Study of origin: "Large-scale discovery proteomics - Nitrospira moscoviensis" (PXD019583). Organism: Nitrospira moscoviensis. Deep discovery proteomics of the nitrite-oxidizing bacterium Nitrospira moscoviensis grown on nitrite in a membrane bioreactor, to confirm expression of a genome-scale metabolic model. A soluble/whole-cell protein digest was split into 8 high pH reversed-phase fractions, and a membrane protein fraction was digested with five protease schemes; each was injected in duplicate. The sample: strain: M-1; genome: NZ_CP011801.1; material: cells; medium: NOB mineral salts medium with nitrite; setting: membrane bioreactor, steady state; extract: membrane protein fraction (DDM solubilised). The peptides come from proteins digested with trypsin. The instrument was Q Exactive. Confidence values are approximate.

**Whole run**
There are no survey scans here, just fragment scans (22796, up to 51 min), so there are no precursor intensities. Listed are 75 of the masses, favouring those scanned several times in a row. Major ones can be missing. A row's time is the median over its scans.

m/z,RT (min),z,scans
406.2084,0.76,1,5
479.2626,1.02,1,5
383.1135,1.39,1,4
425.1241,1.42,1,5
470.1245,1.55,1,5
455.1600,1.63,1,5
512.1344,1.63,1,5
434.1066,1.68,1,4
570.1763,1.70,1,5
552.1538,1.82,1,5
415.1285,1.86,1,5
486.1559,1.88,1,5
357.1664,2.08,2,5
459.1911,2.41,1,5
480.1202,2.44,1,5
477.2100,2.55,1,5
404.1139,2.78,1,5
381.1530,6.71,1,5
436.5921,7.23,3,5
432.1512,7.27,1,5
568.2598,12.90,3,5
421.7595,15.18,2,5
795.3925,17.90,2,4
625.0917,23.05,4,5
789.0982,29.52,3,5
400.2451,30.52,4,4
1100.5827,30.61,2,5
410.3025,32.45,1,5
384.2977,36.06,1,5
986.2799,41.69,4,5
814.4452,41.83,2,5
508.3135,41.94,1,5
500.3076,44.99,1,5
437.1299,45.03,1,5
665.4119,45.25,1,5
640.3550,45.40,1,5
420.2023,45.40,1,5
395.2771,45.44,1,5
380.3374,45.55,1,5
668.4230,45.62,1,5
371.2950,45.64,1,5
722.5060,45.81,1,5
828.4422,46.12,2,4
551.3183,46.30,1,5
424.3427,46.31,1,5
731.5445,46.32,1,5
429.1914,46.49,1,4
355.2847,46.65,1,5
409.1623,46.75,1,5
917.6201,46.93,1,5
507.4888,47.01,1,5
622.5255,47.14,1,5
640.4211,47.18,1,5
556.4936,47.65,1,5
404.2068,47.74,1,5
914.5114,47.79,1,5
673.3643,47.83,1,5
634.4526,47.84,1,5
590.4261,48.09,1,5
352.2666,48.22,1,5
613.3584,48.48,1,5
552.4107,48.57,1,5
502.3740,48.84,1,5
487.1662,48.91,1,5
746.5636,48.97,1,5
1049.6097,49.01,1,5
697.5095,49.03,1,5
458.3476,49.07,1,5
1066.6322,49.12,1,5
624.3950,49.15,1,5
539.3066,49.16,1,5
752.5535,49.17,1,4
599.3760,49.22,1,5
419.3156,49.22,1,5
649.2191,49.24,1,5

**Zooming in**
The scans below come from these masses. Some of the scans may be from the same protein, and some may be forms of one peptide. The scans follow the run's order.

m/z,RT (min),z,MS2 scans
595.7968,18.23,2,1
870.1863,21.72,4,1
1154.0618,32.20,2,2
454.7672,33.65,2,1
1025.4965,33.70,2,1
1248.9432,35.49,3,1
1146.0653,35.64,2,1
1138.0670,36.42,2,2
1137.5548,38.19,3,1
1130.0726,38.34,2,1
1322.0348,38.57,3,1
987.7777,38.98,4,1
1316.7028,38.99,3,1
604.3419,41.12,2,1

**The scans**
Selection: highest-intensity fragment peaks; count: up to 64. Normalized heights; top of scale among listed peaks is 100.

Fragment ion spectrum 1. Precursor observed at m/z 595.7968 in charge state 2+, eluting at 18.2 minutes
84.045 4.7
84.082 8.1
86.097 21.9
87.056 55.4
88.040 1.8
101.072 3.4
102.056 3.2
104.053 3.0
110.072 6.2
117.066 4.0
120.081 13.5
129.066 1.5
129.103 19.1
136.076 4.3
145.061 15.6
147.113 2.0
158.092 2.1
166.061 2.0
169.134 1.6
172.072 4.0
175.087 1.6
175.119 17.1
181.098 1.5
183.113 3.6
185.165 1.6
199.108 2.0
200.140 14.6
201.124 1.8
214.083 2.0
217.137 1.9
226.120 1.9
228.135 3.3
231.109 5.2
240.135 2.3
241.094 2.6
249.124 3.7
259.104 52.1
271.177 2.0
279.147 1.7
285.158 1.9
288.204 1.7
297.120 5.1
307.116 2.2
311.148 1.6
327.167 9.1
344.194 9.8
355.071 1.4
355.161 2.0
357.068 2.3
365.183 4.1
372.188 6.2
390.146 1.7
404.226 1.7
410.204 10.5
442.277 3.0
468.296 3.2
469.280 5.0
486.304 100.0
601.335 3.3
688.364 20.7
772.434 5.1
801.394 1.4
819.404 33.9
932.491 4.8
Fragment matches: 175.119 [y(1) +R], 288.204 [y(2) +L], 486.304 [y(4) +PT], 601.335 [y(5) +D], 688.364 [y(6) +S], 819.404 [y(7) +M], 410.204 [y(7) 2+], 932.491 [y(8) +I], 145.061 [b(2) +SG], 259.104 [b(3) +N], 372.188 [b(4) +I], 158.092 [y(1)-NH3], 271.177 [y(2)-NH3], 468.296 [y(4)-H2O], 469.280 [y(4)-NH3], 801.394 [y(7)-H2O], 241.094 [b(3)-H2O], 355.161 [b(4)-NH3], 117.066 [a(2)], 231.109 [a(3)], 344.194 [a(4)], 172.072 [GN internal], 181.098 [PT-H2O internal], 199.108 [PT internal], 200.140 [NI-CO internal], 228.135 [NI internal], 285.158 [GNI internal], 86.097 [imm L/I], 87.056 [imm N], 88.040 [imm D], 104.053 [imm M]
Candidate peptides: {"SGNIMSDPTLR": 0.99}

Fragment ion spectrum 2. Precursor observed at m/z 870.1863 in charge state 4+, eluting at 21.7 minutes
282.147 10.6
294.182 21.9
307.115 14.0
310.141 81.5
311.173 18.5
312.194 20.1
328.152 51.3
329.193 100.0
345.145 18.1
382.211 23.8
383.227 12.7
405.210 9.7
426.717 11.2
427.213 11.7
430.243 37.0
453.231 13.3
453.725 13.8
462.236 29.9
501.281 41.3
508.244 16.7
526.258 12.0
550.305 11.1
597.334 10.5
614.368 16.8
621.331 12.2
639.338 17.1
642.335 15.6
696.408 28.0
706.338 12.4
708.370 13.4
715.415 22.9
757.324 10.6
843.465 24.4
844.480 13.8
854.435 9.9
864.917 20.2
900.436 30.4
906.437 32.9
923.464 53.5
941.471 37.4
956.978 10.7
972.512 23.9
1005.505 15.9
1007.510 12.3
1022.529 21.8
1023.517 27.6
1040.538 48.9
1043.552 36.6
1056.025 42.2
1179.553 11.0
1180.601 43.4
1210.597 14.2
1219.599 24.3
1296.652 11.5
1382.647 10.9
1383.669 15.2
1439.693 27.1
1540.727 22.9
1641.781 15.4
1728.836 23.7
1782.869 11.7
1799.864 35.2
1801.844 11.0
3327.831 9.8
Fragment matches: none
Candidate peptides: no reliable match

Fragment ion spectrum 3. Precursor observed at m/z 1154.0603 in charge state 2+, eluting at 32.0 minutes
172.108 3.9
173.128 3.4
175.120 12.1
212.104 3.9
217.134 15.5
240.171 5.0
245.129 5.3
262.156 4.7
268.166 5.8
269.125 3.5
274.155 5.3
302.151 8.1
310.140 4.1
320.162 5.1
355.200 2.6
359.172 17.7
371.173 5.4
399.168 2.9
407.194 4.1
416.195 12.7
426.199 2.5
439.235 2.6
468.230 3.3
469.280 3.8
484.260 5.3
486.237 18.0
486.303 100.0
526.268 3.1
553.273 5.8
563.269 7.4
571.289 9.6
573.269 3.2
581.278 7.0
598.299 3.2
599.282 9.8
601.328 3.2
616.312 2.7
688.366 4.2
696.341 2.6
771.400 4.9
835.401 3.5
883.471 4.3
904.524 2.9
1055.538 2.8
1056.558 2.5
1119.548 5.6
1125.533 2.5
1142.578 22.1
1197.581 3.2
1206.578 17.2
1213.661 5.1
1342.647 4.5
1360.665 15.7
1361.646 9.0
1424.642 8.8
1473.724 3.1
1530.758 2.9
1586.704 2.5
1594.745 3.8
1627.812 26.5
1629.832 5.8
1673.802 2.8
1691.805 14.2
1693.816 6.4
Against scan 1, the neutral mass is about 1116.53 Da heavier. Recurring here: that scan's y(1), y(4), y(5) and y(6).
Fragment matches: 175.120 [y(1) +R], 486.303 [y(4) +PTL], 601.328 [y(5) +D], 688.366 [y(6) +S], 835.401 [y(7) +M(ox)], 1119.548 [y(10) +GNI], 1206.578 [y(11) +S], 1424.642 [y(12) +W(diox)], 1594.745 [y(14) +GI], 1691.805 [y(15) +P], 355.200 [b(4)], 616.312 [b(6) +FN], 883.471 [b(9) +PGI], 469.280 [y(4)-NH3], 771.400 [y(7)-CH4SO], 1142.578 [y(11)-CH4SO], 1530.758 [y(14)-CH4SO], 1627.812 [y(15)-CH4SO], 1673.802 [y(15)-H2O], 484.260 [b(5)-H2O], 598.299 [b(6)-H2O], 599.282 [b(6)-NH3], 696.341 [b(7)-NH3], 173.128 [a(2)], 212.104 [NP internal], 217.134 [PF-CO internal], 245.129 [PF internal], 268.166 [LGP internal], 269.125 [NPG internal], 302.151 [GPF internal], 359.172 [PFN internal], 416.195 [GPFN internal], 486.237 [PGIW(diox) internal], 573.269 [PGIW(diox)S internal]
Candidate peptides: {"SLGPFNPGIW(diox)SGNIM(ox)SDPTLR": 0.90}

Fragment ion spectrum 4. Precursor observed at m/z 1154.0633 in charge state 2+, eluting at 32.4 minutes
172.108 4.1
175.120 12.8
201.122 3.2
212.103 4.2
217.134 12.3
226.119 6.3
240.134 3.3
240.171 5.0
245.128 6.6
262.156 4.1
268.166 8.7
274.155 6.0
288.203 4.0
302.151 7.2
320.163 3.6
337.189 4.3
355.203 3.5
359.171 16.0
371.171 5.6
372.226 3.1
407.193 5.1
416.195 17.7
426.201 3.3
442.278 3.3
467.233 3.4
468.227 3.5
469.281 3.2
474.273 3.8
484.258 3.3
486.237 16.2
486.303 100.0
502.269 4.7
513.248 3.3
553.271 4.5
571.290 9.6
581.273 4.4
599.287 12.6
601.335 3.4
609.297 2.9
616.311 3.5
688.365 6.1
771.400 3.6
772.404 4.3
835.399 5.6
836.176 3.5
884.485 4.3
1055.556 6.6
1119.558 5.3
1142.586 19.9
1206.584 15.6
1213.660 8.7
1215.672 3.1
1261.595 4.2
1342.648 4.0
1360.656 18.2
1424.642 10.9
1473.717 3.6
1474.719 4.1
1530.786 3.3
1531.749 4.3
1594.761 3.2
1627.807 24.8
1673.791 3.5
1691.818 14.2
Same precursor as scan 3 and at about the same time. Recurring here: that scan's y(5), y(6), y(7), y(10), y(11), y(12), y(14) and y(15).
Fragment matches: 175.120 [y(1) +R], 288.203 [y(2) +L], 486.303 [y(4) +PT], 601.335 [y(5) +D], 688.365 [y(6) +S], 835.399 [y(7) +M(ox)], 1119.558 [y(10) +GNI], 1206.584 [y(11) +S], 1424.642 [y(12) +W(diox)], 1594.761 [y(14) +GI], 1691.818 [y(15) +P], 201.122 [b(2) +SL], 355.203 [b(4) +GP], 502.269 [b(5) +F], 616.311 [b(6) +N], 372.226 [y(3)-NH3], 469.281 [y(4)-NH3], 771.400 [y(7)-CH4SO], 884.485 [y(8)-CH4SO], 1055.556 [y(10)-CH4SO], 1142.586 [y(11)-CH4SO], 1360.656 [y(12)-CH4SO], 1627.807 [y(15)-CH4SO], 1673.791 [y(15)-H2O], 240.134 [b(3)-H2O], 337.189 [b(4)-H2O], 484.258 [b(5)-H2O], 599.287 [b(6)-NH3], 474.273 [a(5)], 212.103 [NP internal], 217.134 [PF-CO internal], 245.128 [PF internal], 268.166 [LGP internal], 302.151 [GPF internal], 359.171 [PFN internal], 416.195 [GPFN internal], 486.237 [PGIW(diox) internal], 513.248 [PFNPG internal]
Candidate peptides: {"SLGPFNPGIW(diox)SGNIM(ox)SDPTLR": 0.90}

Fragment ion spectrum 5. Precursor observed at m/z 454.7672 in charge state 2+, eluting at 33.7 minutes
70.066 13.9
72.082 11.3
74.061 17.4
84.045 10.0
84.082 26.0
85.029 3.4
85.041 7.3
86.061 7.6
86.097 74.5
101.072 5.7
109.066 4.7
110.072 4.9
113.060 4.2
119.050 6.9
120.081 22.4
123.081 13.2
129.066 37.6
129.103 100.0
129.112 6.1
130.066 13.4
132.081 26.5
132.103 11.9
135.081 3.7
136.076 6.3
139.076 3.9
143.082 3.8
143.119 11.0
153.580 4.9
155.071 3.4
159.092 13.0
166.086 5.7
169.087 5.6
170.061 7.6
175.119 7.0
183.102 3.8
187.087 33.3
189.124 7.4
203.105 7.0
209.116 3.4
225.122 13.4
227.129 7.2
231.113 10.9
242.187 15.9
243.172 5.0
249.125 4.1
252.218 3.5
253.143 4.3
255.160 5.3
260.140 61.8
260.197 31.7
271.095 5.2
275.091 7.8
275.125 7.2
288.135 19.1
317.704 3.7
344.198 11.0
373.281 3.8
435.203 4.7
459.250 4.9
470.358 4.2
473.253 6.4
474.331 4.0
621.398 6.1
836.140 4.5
Fragment matches: 132.103 [y(1) +L], 260.197 [y(2) +K], 373.281 [y(3) +L], 474.331 [y(4) +T], 621.398 [y(5) +F], 288.135 [b(2) +TW], 435.203 [b(3) +F], 242.187 [y(2)-H2O], 243.172 [y(2)-NH3], 74.061 [a(1)], 260.140 [a(2)], 84.082 [imm K-NH3], 86.097 [imm L/I], 120.081 [imm F], 159.092 [imm W]
Candidate peptides: {"TWFTLKL": 0.60}

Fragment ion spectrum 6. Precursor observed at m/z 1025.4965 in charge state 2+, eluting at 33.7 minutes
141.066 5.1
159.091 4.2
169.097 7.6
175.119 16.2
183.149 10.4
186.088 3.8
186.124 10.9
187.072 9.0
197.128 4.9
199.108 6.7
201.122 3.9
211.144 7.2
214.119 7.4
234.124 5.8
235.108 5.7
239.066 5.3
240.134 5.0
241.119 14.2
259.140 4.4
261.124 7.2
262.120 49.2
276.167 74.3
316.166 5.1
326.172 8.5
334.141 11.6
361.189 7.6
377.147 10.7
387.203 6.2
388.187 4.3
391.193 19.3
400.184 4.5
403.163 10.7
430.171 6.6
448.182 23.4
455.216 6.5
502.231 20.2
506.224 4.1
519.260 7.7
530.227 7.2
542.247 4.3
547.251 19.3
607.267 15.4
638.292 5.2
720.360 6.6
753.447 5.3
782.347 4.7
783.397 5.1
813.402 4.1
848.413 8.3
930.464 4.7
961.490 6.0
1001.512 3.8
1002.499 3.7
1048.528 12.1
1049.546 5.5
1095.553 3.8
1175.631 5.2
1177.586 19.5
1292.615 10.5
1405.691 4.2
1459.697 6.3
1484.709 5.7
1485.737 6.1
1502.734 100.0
Fragment matches: 175.119 [y(1) +R], 276.167 [y(2) +T], 391.193 [y(3) +D], 506.224 [y(4) +D], 607.267 [y(5) +T], 720.360 [y(6) +I], 848.413 [y(7) +Q], 961.490 [y(8) +L], 1048.528 [y(9) +S], 1177.586 [y(10) +E], 1292.615 [y(11) +D], 1405.691 [y(12) +L], 1502.734 [y(13) +P], 187.072 [b(2) +AD], 334.141 [b(3) +F], 448.182 [b(4) +N], 547.251 [b(5) +V], 259.140 [y(2)-NH3], 638.292 [y(11)-NH3 2+], 1484.709 [y(13)-H2O], 430.171 [b(4)-H2O], 530.227 [b(5)-NH3], 519.260 [a(5)], 183.149 [PL-CO internal], 186.124 [NV-CO internal], 197.128 [VP internal], 201.122 [SL internal], 211.144 [PL internal], 214.119 [NV internal], 234.124 [FN-CO internal], 262.120 [FN internal], 326.172 [PLD internal], 361.189 [FNV internal], 377.147 [DFN internal], 455.216 [PLDE internal], 542.247 [PLDES internal]
Candidate peptides: {"ADFNVPLDESLQITDDTR isolated at M+1": 0.99}

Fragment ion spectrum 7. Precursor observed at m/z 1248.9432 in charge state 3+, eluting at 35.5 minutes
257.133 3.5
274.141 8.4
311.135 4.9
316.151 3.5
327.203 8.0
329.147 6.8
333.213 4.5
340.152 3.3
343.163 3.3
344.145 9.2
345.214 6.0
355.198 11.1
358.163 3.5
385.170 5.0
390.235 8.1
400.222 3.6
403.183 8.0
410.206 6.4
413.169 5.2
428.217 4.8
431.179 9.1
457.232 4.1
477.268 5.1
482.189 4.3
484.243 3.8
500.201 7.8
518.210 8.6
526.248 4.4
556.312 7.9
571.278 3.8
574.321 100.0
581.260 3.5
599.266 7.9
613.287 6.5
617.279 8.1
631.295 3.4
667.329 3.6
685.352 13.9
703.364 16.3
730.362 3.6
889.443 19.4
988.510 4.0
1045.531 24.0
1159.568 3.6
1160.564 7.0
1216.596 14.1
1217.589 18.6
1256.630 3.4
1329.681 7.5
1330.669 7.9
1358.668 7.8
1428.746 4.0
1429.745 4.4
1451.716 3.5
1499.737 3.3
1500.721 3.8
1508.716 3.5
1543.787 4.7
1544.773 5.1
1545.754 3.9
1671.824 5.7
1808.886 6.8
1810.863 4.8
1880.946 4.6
Fragment matches: 333.213 [y(3) +SVK], 390.235 [y(4) +G], 477.268 [y(5) +S], 574.321 [y(6) +P], 703.364 [y(7) +E], 889.443 [y(8) +W], 988.510 [y(9) +V], 1045.531 [y(10) +G], 1159.568 [y(11) +N], 1216.596 [y(12) +G], 1329.681 [y(13) +I], 1428.746 [y(14) +V], 1543.787 [y(15) +D], 1671.824 [y(16) +Q], 1808.886 [y(17) +H], 274.141 [b(3) +VSS], 617.279 [b(6) +VED], 730.362 [b(7) +L], 556.312 [y(6)-H2O], 685.352 [y(7)-H2O], 355.198 [b(4)-H2O], 484.243 [b(5)-H2O], 599.266 [b(6)-H2O], 316.151 [SVE internal], 329.147 [PSGS internal], 340.152 [EDL-H2O internal], 343.163 [DLN internal], 344.145 [VED internal], 358.163 [EDL internal], 403.183 [SSVE internal], 428.217 [PSGSV internal], 431.179 [SVED internal], 457.232 [VEDL internal], 1217.589 [y(12) isotope], 1429.745 [y(14) isotope]
Candidate peptides: {"VSSVEDLNAN(deam)GFSTLTTQAHQDVIGNGVWEPSGSVK": 0.35, "VSSVEDLNANGFSTLTTQ(deam)AHQDVIGNGVWEPSGSVK": 0.25, "VSSVEDLNANGFSTLTTQAHQDVIGN(deam)GVWEPSGSVK": 0.20, "VSSVEDLN(deam)ANGFSTLTTQAHQDVIGNGVWEPSGSVK": 0.05}

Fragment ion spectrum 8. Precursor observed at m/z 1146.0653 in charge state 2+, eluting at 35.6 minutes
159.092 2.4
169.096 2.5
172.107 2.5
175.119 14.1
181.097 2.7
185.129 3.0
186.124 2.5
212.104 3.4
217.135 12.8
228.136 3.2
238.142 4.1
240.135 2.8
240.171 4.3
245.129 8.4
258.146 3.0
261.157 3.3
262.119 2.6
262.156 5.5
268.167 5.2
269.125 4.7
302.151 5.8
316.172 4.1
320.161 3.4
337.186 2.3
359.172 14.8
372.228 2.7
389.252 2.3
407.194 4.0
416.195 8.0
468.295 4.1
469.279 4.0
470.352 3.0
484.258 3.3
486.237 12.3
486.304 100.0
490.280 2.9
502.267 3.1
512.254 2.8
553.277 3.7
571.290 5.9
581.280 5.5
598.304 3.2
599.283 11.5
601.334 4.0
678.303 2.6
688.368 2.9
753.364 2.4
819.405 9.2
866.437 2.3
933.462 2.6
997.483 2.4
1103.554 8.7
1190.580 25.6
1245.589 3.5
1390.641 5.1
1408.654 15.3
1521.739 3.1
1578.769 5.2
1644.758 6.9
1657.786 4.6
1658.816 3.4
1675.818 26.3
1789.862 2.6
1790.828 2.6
Compared with scan 3, the neutral mass is about 15.99 Da lighter. The peaks in common include that scan's y(1), y(4), y(5) and y(6). Shifted by that mass: that scan's y(7) to 819.405, y(10) to 1103.554, y(11) to 1190.580, y(12) to 1408.654, y(14) to 1578.769.
Fragment matches: 175.119 [y(1) +R], 389.252 [y(3) +TL], 486.304 [y(4) +P], 601.334 [y(5) +D], 688.368 [y(6) +S], 819.405 [y(7) +M], 1103.554 [y(10) +GNI], 1190.580 [y(11) +S], 1408.654 [y(12) +W(diox)], 1521.739 [y(13) +I], 1578.769 [y(14) +G], 1675.818 [y(15) +P], 1789.862 [y(16) +N], 258.146 [b(3) +SLG], 502.267 [b(5) +PF], 1245.589 [b(12)], 372.228 [y(3)-NH3], 468.295 [y(4)-H2O], 469.279 [y(4)-NH3], 1390.641 [y(12)-H2O], 1657.786 [y(15)-H2O], 240.135 [b(3)-H2O], 337.186 [b(4)-H2O], 484.258 [b(5)-H2O], 598.304 [b(6)-H2O], 599.283 [b(6)-NH3], 753.364 [b(8)-NH3], 866.437 [b(9)-NH3], 212.104 [NP internal], 217.135 [PF-CO internal], 228.136 [NI internal], 245.129 [PF internal], 262.119 [FN internal], 268.167 [LGP internal], 269.125 [NPG internal], 302.151 [GPF internal], 359.172 [PFN internal], 416.195 [GPFN internal], 486.237 [PGIW(diox) internal], 159.092 [imm W]
Candidate peptides: {"SLGPFNPGIW(diox)SGNIMSDPTLR": 0.90}

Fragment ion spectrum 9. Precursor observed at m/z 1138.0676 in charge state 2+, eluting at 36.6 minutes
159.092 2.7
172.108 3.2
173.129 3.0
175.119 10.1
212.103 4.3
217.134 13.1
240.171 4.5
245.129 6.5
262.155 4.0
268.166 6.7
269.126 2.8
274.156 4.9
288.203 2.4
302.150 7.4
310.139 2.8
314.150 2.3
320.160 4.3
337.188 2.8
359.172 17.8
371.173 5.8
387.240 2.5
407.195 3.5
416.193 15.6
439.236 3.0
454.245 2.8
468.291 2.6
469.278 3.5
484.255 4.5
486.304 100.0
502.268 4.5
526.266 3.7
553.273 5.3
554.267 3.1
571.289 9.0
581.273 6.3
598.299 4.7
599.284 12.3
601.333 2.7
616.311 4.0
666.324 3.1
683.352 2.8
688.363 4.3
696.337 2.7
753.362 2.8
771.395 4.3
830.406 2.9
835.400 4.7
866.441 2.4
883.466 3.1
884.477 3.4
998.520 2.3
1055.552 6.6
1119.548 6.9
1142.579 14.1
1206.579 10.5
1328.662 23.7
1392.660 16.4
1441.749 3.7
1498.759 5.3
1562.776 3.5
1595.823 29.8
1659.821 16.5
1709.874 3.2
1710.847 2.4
Against scan 3, the neutral mass is about 31.99 Da lighter. Shared peaks include that scan's b(9), y(1), y(4), y(5), y(6), y(7), y(10) and y(11). Moved by the same mass: scan 3's y(12) to 1392.660, y(14) to 1562.776, y(15) to 1659.821.
Fragment matches: 175.119 [y(1) +R], 288.203 [y(2) +L], 486.304 [y(4) +PT], 601.333 [y(5) +D], 688.363 [y(6) +S], 835.400 [y(7) +M(ox)], 1119.548 [y(10) +GNI], 1206.579 [y(11) +S], 1392.660 [y(12) +W], 1562.776 [y(14) +GI], 1659.821 [y(15) +P], 830.406 [y(15) 2+], 502.268 [b(5)], 616.311 [b(6) +N], 883.466 [b(9) +PGI], 468.291 [y(4)-H2O], 469.278 [y(4)-NH3], 1055.552 [y(10)-CH4SO], 1142.579 [y(11)-CH4SO], 1328.662 [y(12)-CH4SO], 1441.749 [y(13)-CH4SO], 1498.759 [y(14)-CH4SO], 1595.823 [y(15)-CH4SO], 1709.874 [y(16)-CH4SO], 337.188 [b(4)-H2O], 484.255 [b(5)-H2O], 598.299 [b(6)-H2O], 599.284 [b(6)-NH3], 696.337 [b(7)-NH3], 866.441 [b(9)-NH3], 173.129 [a(2)], 212.103 [NP internal], 217.134 [PF-CO internal], 245.129 [PF internal], 268.166 [LGP internal], 269.126 [NPG internal], 302.150 [GPF internal], 359.172 [PFN internal], 416.193 [GPFN internal], 454.245 [PGIW internal], 159.092 [imm W], 884.477 [b(9) isotope]
Candidate peptides: {"SLGPFNPGIWSGNIM(ox)SDPTLR": 0.99}

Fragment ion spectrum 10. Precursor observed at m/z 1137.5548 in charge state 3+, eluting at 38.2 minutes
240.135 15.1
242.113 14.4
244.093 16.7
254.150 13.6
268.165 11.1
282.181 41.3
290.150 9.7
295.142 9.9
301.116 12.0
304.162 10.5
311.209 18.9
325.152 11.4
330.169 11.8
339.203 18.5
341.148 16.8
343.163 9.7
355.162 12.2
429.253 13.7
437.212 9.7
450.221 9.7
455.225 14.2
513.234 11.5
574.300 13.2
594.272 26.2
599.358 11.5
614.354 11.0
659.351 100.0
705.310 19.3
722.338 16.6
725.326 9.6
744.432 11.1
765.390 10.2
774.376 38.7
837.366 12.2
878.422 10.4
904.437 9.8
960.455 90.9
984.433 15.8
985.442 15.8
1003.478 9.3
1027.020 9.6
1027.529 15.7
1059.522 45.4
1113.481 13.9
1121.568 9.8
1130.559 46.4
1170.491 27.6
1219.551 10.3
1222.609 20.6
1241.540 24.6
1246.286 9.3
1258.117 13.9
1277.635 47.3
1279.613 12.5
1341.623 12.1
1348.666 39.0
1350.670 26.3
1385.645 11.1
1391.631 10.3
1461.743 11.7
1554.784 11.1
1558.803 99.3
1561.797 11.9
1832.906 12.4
Fragment matches: 304.162 [y(2) +ER], 659.351 [y(6)], 774.376 [y(7) +D], 960.455 [y(8) +W], 1059.522 [y(9) +V], 1130.559 [y(10) +A], 1277.635 [y(11) +F], 1348.666 [y(12) +A], 1461.743 [y(13) +I], 1558.803 [y(14) +P], 330.169 [b(3) +SLE], 244.093 [GDA internal], 282.181 [PIA internal], 290.150 [AFA internal], 301.116 [DAN internal], 429.253 [PIAF internal], 599.358 [PIAFAV internal]
Candidate peptides: {"SLETGDANDTQFKAGMSVPIAFAVWDGANIER": 0.90}

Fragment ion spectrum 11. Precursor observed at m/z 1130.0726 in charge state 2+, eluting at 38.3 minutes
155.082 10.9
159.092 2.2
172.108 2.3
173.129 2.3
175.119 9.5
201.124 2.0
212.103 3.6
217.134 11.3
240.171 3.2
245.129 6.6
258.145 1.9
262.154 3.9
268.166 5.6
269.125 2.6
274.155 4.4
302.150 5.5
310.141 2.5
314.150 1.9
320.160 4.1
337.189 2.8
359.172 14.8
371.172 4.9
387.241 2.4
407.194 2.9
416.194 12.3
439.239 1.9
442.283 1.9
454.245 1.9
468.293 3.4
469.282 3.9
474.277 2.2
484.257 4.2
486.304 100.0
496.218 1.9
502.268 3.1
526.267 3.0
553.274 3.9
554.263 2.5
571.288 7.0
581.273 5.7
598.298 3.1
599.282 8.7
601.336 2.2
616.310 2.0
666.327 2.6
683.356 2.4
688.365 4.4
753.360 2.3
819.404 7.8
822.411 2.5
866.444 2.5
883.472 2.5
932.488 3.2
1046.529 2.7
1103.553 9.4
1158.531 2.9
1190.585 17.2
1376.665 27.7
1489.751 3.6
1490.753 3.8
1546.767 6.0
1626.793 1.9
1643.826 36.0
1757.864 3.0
Compared with scan 9, this peptide measures about 15.99 Da lighter. Recurring here: scan 9's b(5), b(6), b(9), y(1), y(4), y(5) and y(6). Moved by the same mass: scan 9's y(7) to 819.404, y(10) to 1103.553, y(11) to 1190.585, y(12) to 1376.665, y(14) to 1546.767.
Fragment matches: 175.119 [y(1) +R], 486.304 [y(4) +PTL], 601.336 [y(5) +D], 688.365 [y(6) +S], 819.404 [y(7) +M], 932.488 [y(8) +I], 1046.529 [y(9) +N], 1103.553 [y(10) +G], 1190.585 [y(11) +S], 1376.665 [y(12) +W], 1489.751 [y(13) +I], 1546.767 [y(14) +G], 1643.826 [y(15) +P], 822.411 [y(15) 2+], 1757.864 [y(16) +N], 201.124 [b(2) +SL], 258.145 [b(3) +G], 502.268 [b(5) +PF], 616.310 [b(6) +N], 883.472 [b(9) +PGI], 468.293 [y(4)-H2O], 469.282 [y(4)-NH3], 1626.793 [y(15)-NH3], 337.189 [b(4)-H2O], 484.257 [b(5)-H2O], 598.298 [b(6)-H2O], 599.282 [b(6)-NH3], 753.360 [b(8)-NH3], 866.444 [b(9)-NH3], 173.129 [a(2)], 155.082 [GP internal], 212.103 [NP internal], 217.134 [PF-CO internal], 245.129 [PF internal], 268.166 [LGP internal], 269.125 [NPG internal], 302.150 [GPF internal], 359.172 [PFN internal], 416.194 [GPFN internal], 454.245 [PGIW internal], 159.092 [imm W], 1490.753 [y(13) isotope]
Candidate peptides: {"SLGPFNPGIWSGNIMSDPTLR": 0.99}

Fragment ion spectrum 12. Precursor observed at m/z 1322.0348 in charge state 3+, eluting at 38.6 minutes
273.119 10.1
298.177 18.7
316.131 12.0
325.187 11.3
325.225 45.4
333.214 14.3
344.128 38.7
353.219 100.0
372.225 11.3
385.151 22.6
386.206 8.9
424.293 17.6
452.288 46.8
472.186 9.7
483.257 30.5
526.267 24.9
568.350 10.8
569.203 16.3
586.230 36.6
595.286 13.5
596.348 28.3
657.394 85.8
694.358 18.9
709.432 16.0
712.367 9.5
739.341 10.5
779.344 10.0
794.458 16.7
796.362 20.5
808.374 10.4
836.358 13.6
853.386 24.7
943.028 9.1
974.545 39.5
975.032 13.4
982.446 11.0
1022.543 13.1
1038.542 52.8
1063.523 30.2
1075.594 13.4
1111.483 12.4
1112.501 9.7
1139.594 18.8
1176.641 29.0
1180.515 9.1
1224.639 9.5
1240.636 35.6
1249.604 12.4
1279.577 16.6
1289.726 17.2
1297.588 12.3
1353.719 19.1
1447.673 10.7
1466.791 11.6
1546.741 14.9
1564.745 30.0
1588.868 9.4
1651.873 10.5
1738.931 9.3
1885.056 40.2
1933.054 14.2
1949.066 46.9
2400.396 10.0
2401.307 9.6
Fragment matches: 333.214 [y(3) +SVK], 657.394 [y(6) +PNI], 794.458 [y(7) +H], 1038.542 [y(9) +PM(ox)], 1139.594 [y(10) +T], 1240.636 [y(11) +T], 1353.719 [y(12) +I], 1466.791 [y(13) +L], 1651.873 [y(15) +GQ], 1738.931 [y(16) +S], 1949.066 [y(18) +PL], 975.032 [y(18) 2+], 739.341 [b(8)], 853.386 [b(9) +N], 1063.523 [b(11) +PI], 1249.604 [b(12) +W], 1564.745 [b(15) +ESV], 974.545 [y(9)-CH4SO], 1075.594 [y(10)-CH4SO], 1176.641 [y(11)-CH4SO], 1289.726 [y(12)-CH4SO], 1885.056 [y(18)-CH4SO], 943.028 [y(18)-CH4SO 2+], 836.358 [b(9)-NH3], 1447.673 [b(14)-H2O], 1546.741 [b(15)-H2O], 273.119 [SGQ internal], 298.177 [PLS internal], 325.187 [NPI internal], 344.128 [PMD internal], 353.219 [VPGV internal], 386.206 [LSGQ internal], 452.288 [PGVVV internal], 472.186 [PMDGA internal], 483.257 [PLSGQ internal], 526.267 [PIWE internal], 586.230 [PMDGAN internal], 712.367 [PIWESV internal]
Candidate peptides: {"GPIPMDGANPIWESVPGVVVPLSGQLITTPM(ox)HPNISVK": 0.90}

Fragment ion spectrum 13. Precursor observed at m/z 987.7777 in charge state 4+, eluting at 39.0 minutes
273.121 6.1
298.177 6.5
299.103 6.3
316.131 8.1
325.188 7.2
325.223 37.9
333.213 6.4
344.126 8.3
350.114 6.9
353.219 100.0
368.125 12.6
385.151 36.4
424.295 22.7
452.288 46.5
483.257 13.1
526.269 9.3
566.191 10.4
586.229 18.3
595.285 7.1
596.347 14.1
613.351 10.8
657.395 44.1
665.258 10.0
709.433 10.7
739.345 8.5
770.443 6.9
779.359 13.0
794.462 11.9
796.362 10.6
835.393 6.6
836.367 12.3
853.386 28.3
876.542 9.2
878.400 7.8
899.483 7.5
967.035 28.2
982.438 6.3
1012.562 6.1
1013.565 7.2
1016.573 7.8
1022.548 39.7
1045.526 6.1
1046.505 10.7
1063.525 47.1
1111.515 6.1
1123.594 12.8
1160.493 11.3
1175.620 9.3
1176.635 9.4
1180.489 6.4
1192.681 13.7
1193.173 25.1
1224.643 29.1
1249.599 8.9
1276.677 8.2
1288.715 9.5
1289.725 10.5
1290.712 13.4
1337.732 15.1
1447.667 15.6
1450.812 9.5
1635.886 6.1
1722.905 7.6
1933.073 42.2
Relative to scan 12, this peptide measures about 16.00 Da lighter. Shared peaks include that scan's b(8), b(9), b(11), b(12), y(3), y(6) and y(7). Shifted by that mass: scan 12's y(9) to 1022.548, y(10) to 1123.594, y(11) to 1224.643, y(12) to 1337.732, y(13) to 1450.812.
Fragment matches: 333.213 [y(3) +SVK], 657.395 [y(6) +PNI], 794.462 [y(7) +H], 1022.548 [y(9) +PM], 1123.594 [y(10) +T], 1224.643 [y(11) +T], 1337.732 [y(12) +I], 1450.812 [y(13) +L], 1635.886 [y(15) +GQ], 1722.905 [y(16) +S], 1933.073 [y(18) +PL], 967.035 [y(18) 2+], 1016.573 [y(19) 2+ +V], 1192.681 [y(23) 2+], 739.345 [b(8)], 853.386 [b(9) +N], 1063.525 [b(11) +PI], 1249.599 [b(12) +W], 835.393 [b(9)-H2O], 836.367 [b(9)-NH3], 1045.526 [b(11)-H2O], 1046.505 [b(11)-NH3], 1447.667 [b(14)-H2O], 273.121 [SGQ internal], 298.177 [PLS internal], 316.131 [WE internal], 325.188 [NPI internal], 344.126 [PMD internal], 353.219 [VPGV internal], 452.288 [PGVVV internal], 483.257 [PLSGQ internal], 526.269 [PIWE internal], 586.229 [PMDGAN internal], 1193.173 [y(23) 2+ isotope]
Candidate peptides: {"GPIPMDGANPIWESVPGVVVPLSGQLITTPMHPNISVK": 0.90}

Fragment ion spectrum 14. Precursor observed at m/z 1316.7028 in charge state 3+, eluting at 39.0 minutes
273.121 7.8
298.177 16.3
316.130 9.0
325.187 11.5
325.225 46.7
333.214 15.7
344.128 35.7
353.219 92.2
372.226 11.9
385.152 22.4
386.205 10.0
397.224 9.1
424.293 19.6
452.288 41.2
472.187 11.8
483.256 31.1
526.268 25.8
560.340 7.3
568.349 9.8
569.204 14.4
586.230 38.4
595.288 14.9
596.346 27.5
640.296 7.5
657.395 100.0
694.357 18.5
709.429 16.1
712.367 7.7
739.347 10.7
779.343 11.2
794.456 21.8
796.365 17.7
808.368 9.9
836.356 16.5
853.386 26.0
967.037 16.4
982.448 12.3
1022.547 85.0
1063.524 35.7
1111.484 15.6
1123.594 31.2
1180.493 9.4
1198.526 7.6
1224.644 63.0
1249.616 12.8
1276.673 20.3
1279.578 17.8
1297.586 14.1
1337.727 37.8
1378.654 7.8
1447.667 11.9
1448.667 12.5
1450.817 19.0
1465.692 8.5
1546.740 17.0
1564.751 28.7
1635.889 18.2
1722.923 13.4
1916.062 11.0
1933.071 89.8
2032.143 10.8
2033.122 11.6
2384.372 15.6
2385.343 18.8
The same neutral mass as scan 13, at another charge and at about the same time. Shared peaks include that scan's y(10), y(11), y(12), y(13), y(15), y(16), y(18) and y(18) 2+.
Fragment matches: 333.214 [y(3) +SVK], 560.340 [y(5) +NI], 657.395 [y(6) +P], 794.456 [y(7) +H], 1022.547 [y(9) +PM], 1123.594 [y(10) +T], 1224.644 [y(11) +T], 1337.727 [y(12) +I], 1450.817 [y(13) +L], 1635.889 [y(15) +GQ], 1722.923 [y(16) +S], 1933.071 [y(18) +PL], 967.037 [y(18) 2+], 2032.143 [y(19) +V], 2384.372 [y(23)], 739.347 [b(8)], 853.386 [b(9) +N], 1063.524 [b(11) +PI], 1249.616 [b(12) +W], 1378.654 [b(13) +E], 1465.692 [b(14) +S], 1564.751 [b(15) +V], 1916.062 [y(18)-NH3], 836.356 [b(9)-NH3], 1447.667 [b(14)-H2O], 1448.667 [b(14)-NH3], 1546.740 [b(15)-H2O], 273.121 [SGQ internal], 298.177 [PLS internal], 316.130 [WE internal], 325.187 [NPI internal], 344.128 [PMD internal], 353.219 [VPGV internal], 386.205 [LSGQ internal], 397.224 [PIW internal], 452.288 [PGVVV internal], 472.187 [PMDGA internal], 483.256 [PLSGQ internal], 526.268 [PIWE internal], 586.230 [PMDGAN internal], 596.346 [PLSGQL internal], 712.367 [PIWESV internal]
Candidate peptides: {"GPIPMDGANPIWESVPGVVVPLSGQLITTPMHPNISVK": 0.99}

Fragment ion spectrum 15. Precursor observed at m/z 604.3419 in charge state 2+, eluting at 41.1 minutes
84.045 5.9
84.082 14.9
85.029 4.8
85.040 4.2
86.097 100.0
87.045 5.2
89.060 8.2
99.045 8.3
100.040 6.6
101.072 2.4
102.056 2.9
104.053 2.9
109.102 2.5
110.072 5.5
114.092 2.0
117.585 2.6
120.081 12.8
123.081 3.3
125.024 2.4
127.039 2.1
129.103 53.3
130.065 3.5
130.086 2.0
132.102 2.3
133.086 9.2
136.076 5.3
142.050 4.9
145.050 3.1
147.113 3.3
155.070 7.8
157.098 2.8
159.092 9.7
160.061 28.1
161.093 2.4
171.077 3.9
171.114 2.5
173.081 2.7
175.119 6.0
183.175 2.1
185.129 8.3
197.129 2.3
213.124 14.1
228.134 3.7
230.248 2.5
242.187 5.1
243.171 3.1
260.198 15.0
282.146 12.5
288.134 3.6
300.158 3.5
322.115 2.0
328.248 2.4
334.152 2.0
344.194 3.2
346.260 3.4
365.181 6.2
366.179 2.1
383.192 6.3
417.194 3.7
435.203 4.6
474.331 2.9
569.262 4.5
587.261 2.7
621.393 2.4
Fragment matches: 132.102 [y(1) +L], 260.198 [y(2) +K], 474.331 [y(4) +TL], 100.040 [b(1) +(fo)-A], 213.124 [b(2) +L], 300.158 [b(3) +S], 114.092 [y(1)-H2O], 242.187 [y(2)-H2O], 243.171 [y(2)-NH3], 282.146 [b(3)-H2O], 383.192 [b(4)-H2O], 185.129 [a(2)], 288.134 [TW internal], 417.194 [TWF-H2O internal], 435.203 [TWF internal], 84.082 [imm K-NH3], 86.097 [imm L/I], 120.081 [imm F], 159.092 [imm W]
Candidate peptides: {"(fo)-ALSTWFTLKL": 0.90}

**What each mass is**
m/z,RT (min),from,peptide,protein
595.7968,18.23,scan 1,SGNIMSDPTLR,"Putative Nitrite oxidoreductase, membrane subunit (A0A0K2GGE5)"
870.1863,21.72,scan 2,unknown,-
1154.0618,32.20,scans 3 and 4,SLGPFNPGIW(diox)SGNIM(ox)SDPTLR,"Putative Nitrite oxidoreductase, membrane subunit (A0A0K2GGE5)"
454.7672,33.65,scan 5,TWFTLKL (uncertain),"Putative Nitrite oxidoreductase, membrane subunit (A0A0K2GGE5), if the peptide is right"
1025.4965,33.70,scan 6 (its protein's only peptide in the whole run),ADFNVPLDESLQITDDTR isolated at M+1,pgk (rests on one peptide)
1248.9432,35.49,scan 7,VSSVEDLNAN(deam)GFSTLTTQAHQDVIGNGVWEPSGSVK (site uncertain),"Putative Nitrite oxidoreductase, membrane subunit (A0A0K2GGE5)"
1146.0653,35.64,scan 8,SLGPFNPGIW(diox)SGNIMSDPTLR,"Putative Nitrite oxidoreductase, membrane subunit (A0A0K2GGE5)"
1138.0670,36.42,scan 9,SLGPFNPGIWSGNIM(ox)SDPTLR,"Putative Nitrite oxidoreductase, membrane subunit (A0A0K2GGE5)"
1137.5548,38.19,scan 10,SLETGDANDTQFKAGMSVPIAFAVWDGANIER,"Putative Nitrite oxidoreductase, membrane subunit (A0A0K2GGE5)"
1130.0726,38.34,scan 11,SLGPFNPGIWSGNIMSDPTLR,"Putative Nitrite oxidoreductase, membrane subunit (A0A0K2GGE5)"
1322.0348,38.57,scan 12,GPIPMDGANPIWESVPGVVVPLSGQLITTPM(ox)HPNISVK,"Putative Nitrite oxidoreductase, membrane subunit (A0A0K2GGE5)"
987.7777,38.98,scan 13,GPIPMDGANPIWESVPGVVVPLSGQLITTPMHPNISVK,"Putative Nitrite oxidoreductase, membrane subunit (A0A0K2GGE5)"
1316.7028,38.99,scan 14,GPIPMDGANPIWESVPGVVVPLSGQLITTPMHPNISVK,"Putative Nitrite oxidoreductase, membrane subunit (A0A0K2GGE5)"
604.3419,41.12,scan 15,(fo)-ALSTWFTLKL,"Putative Nitrite oxidoreductase, membrane subunit (A0A0K2GGE5)"

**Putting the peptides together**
- Scans 1, 3, 4, 7, 8, 9, 10, 11, 12, 13, 14 and 15: 6 peptides of Putative Nitrite oxidoreductase, membrane subunit (NITMOv2_3624, A0A0K2GGE5). These scans cover residues 48-85, 199-255, 271-302 and 307-316 of its 316 residues. Scan 5 may belong here too.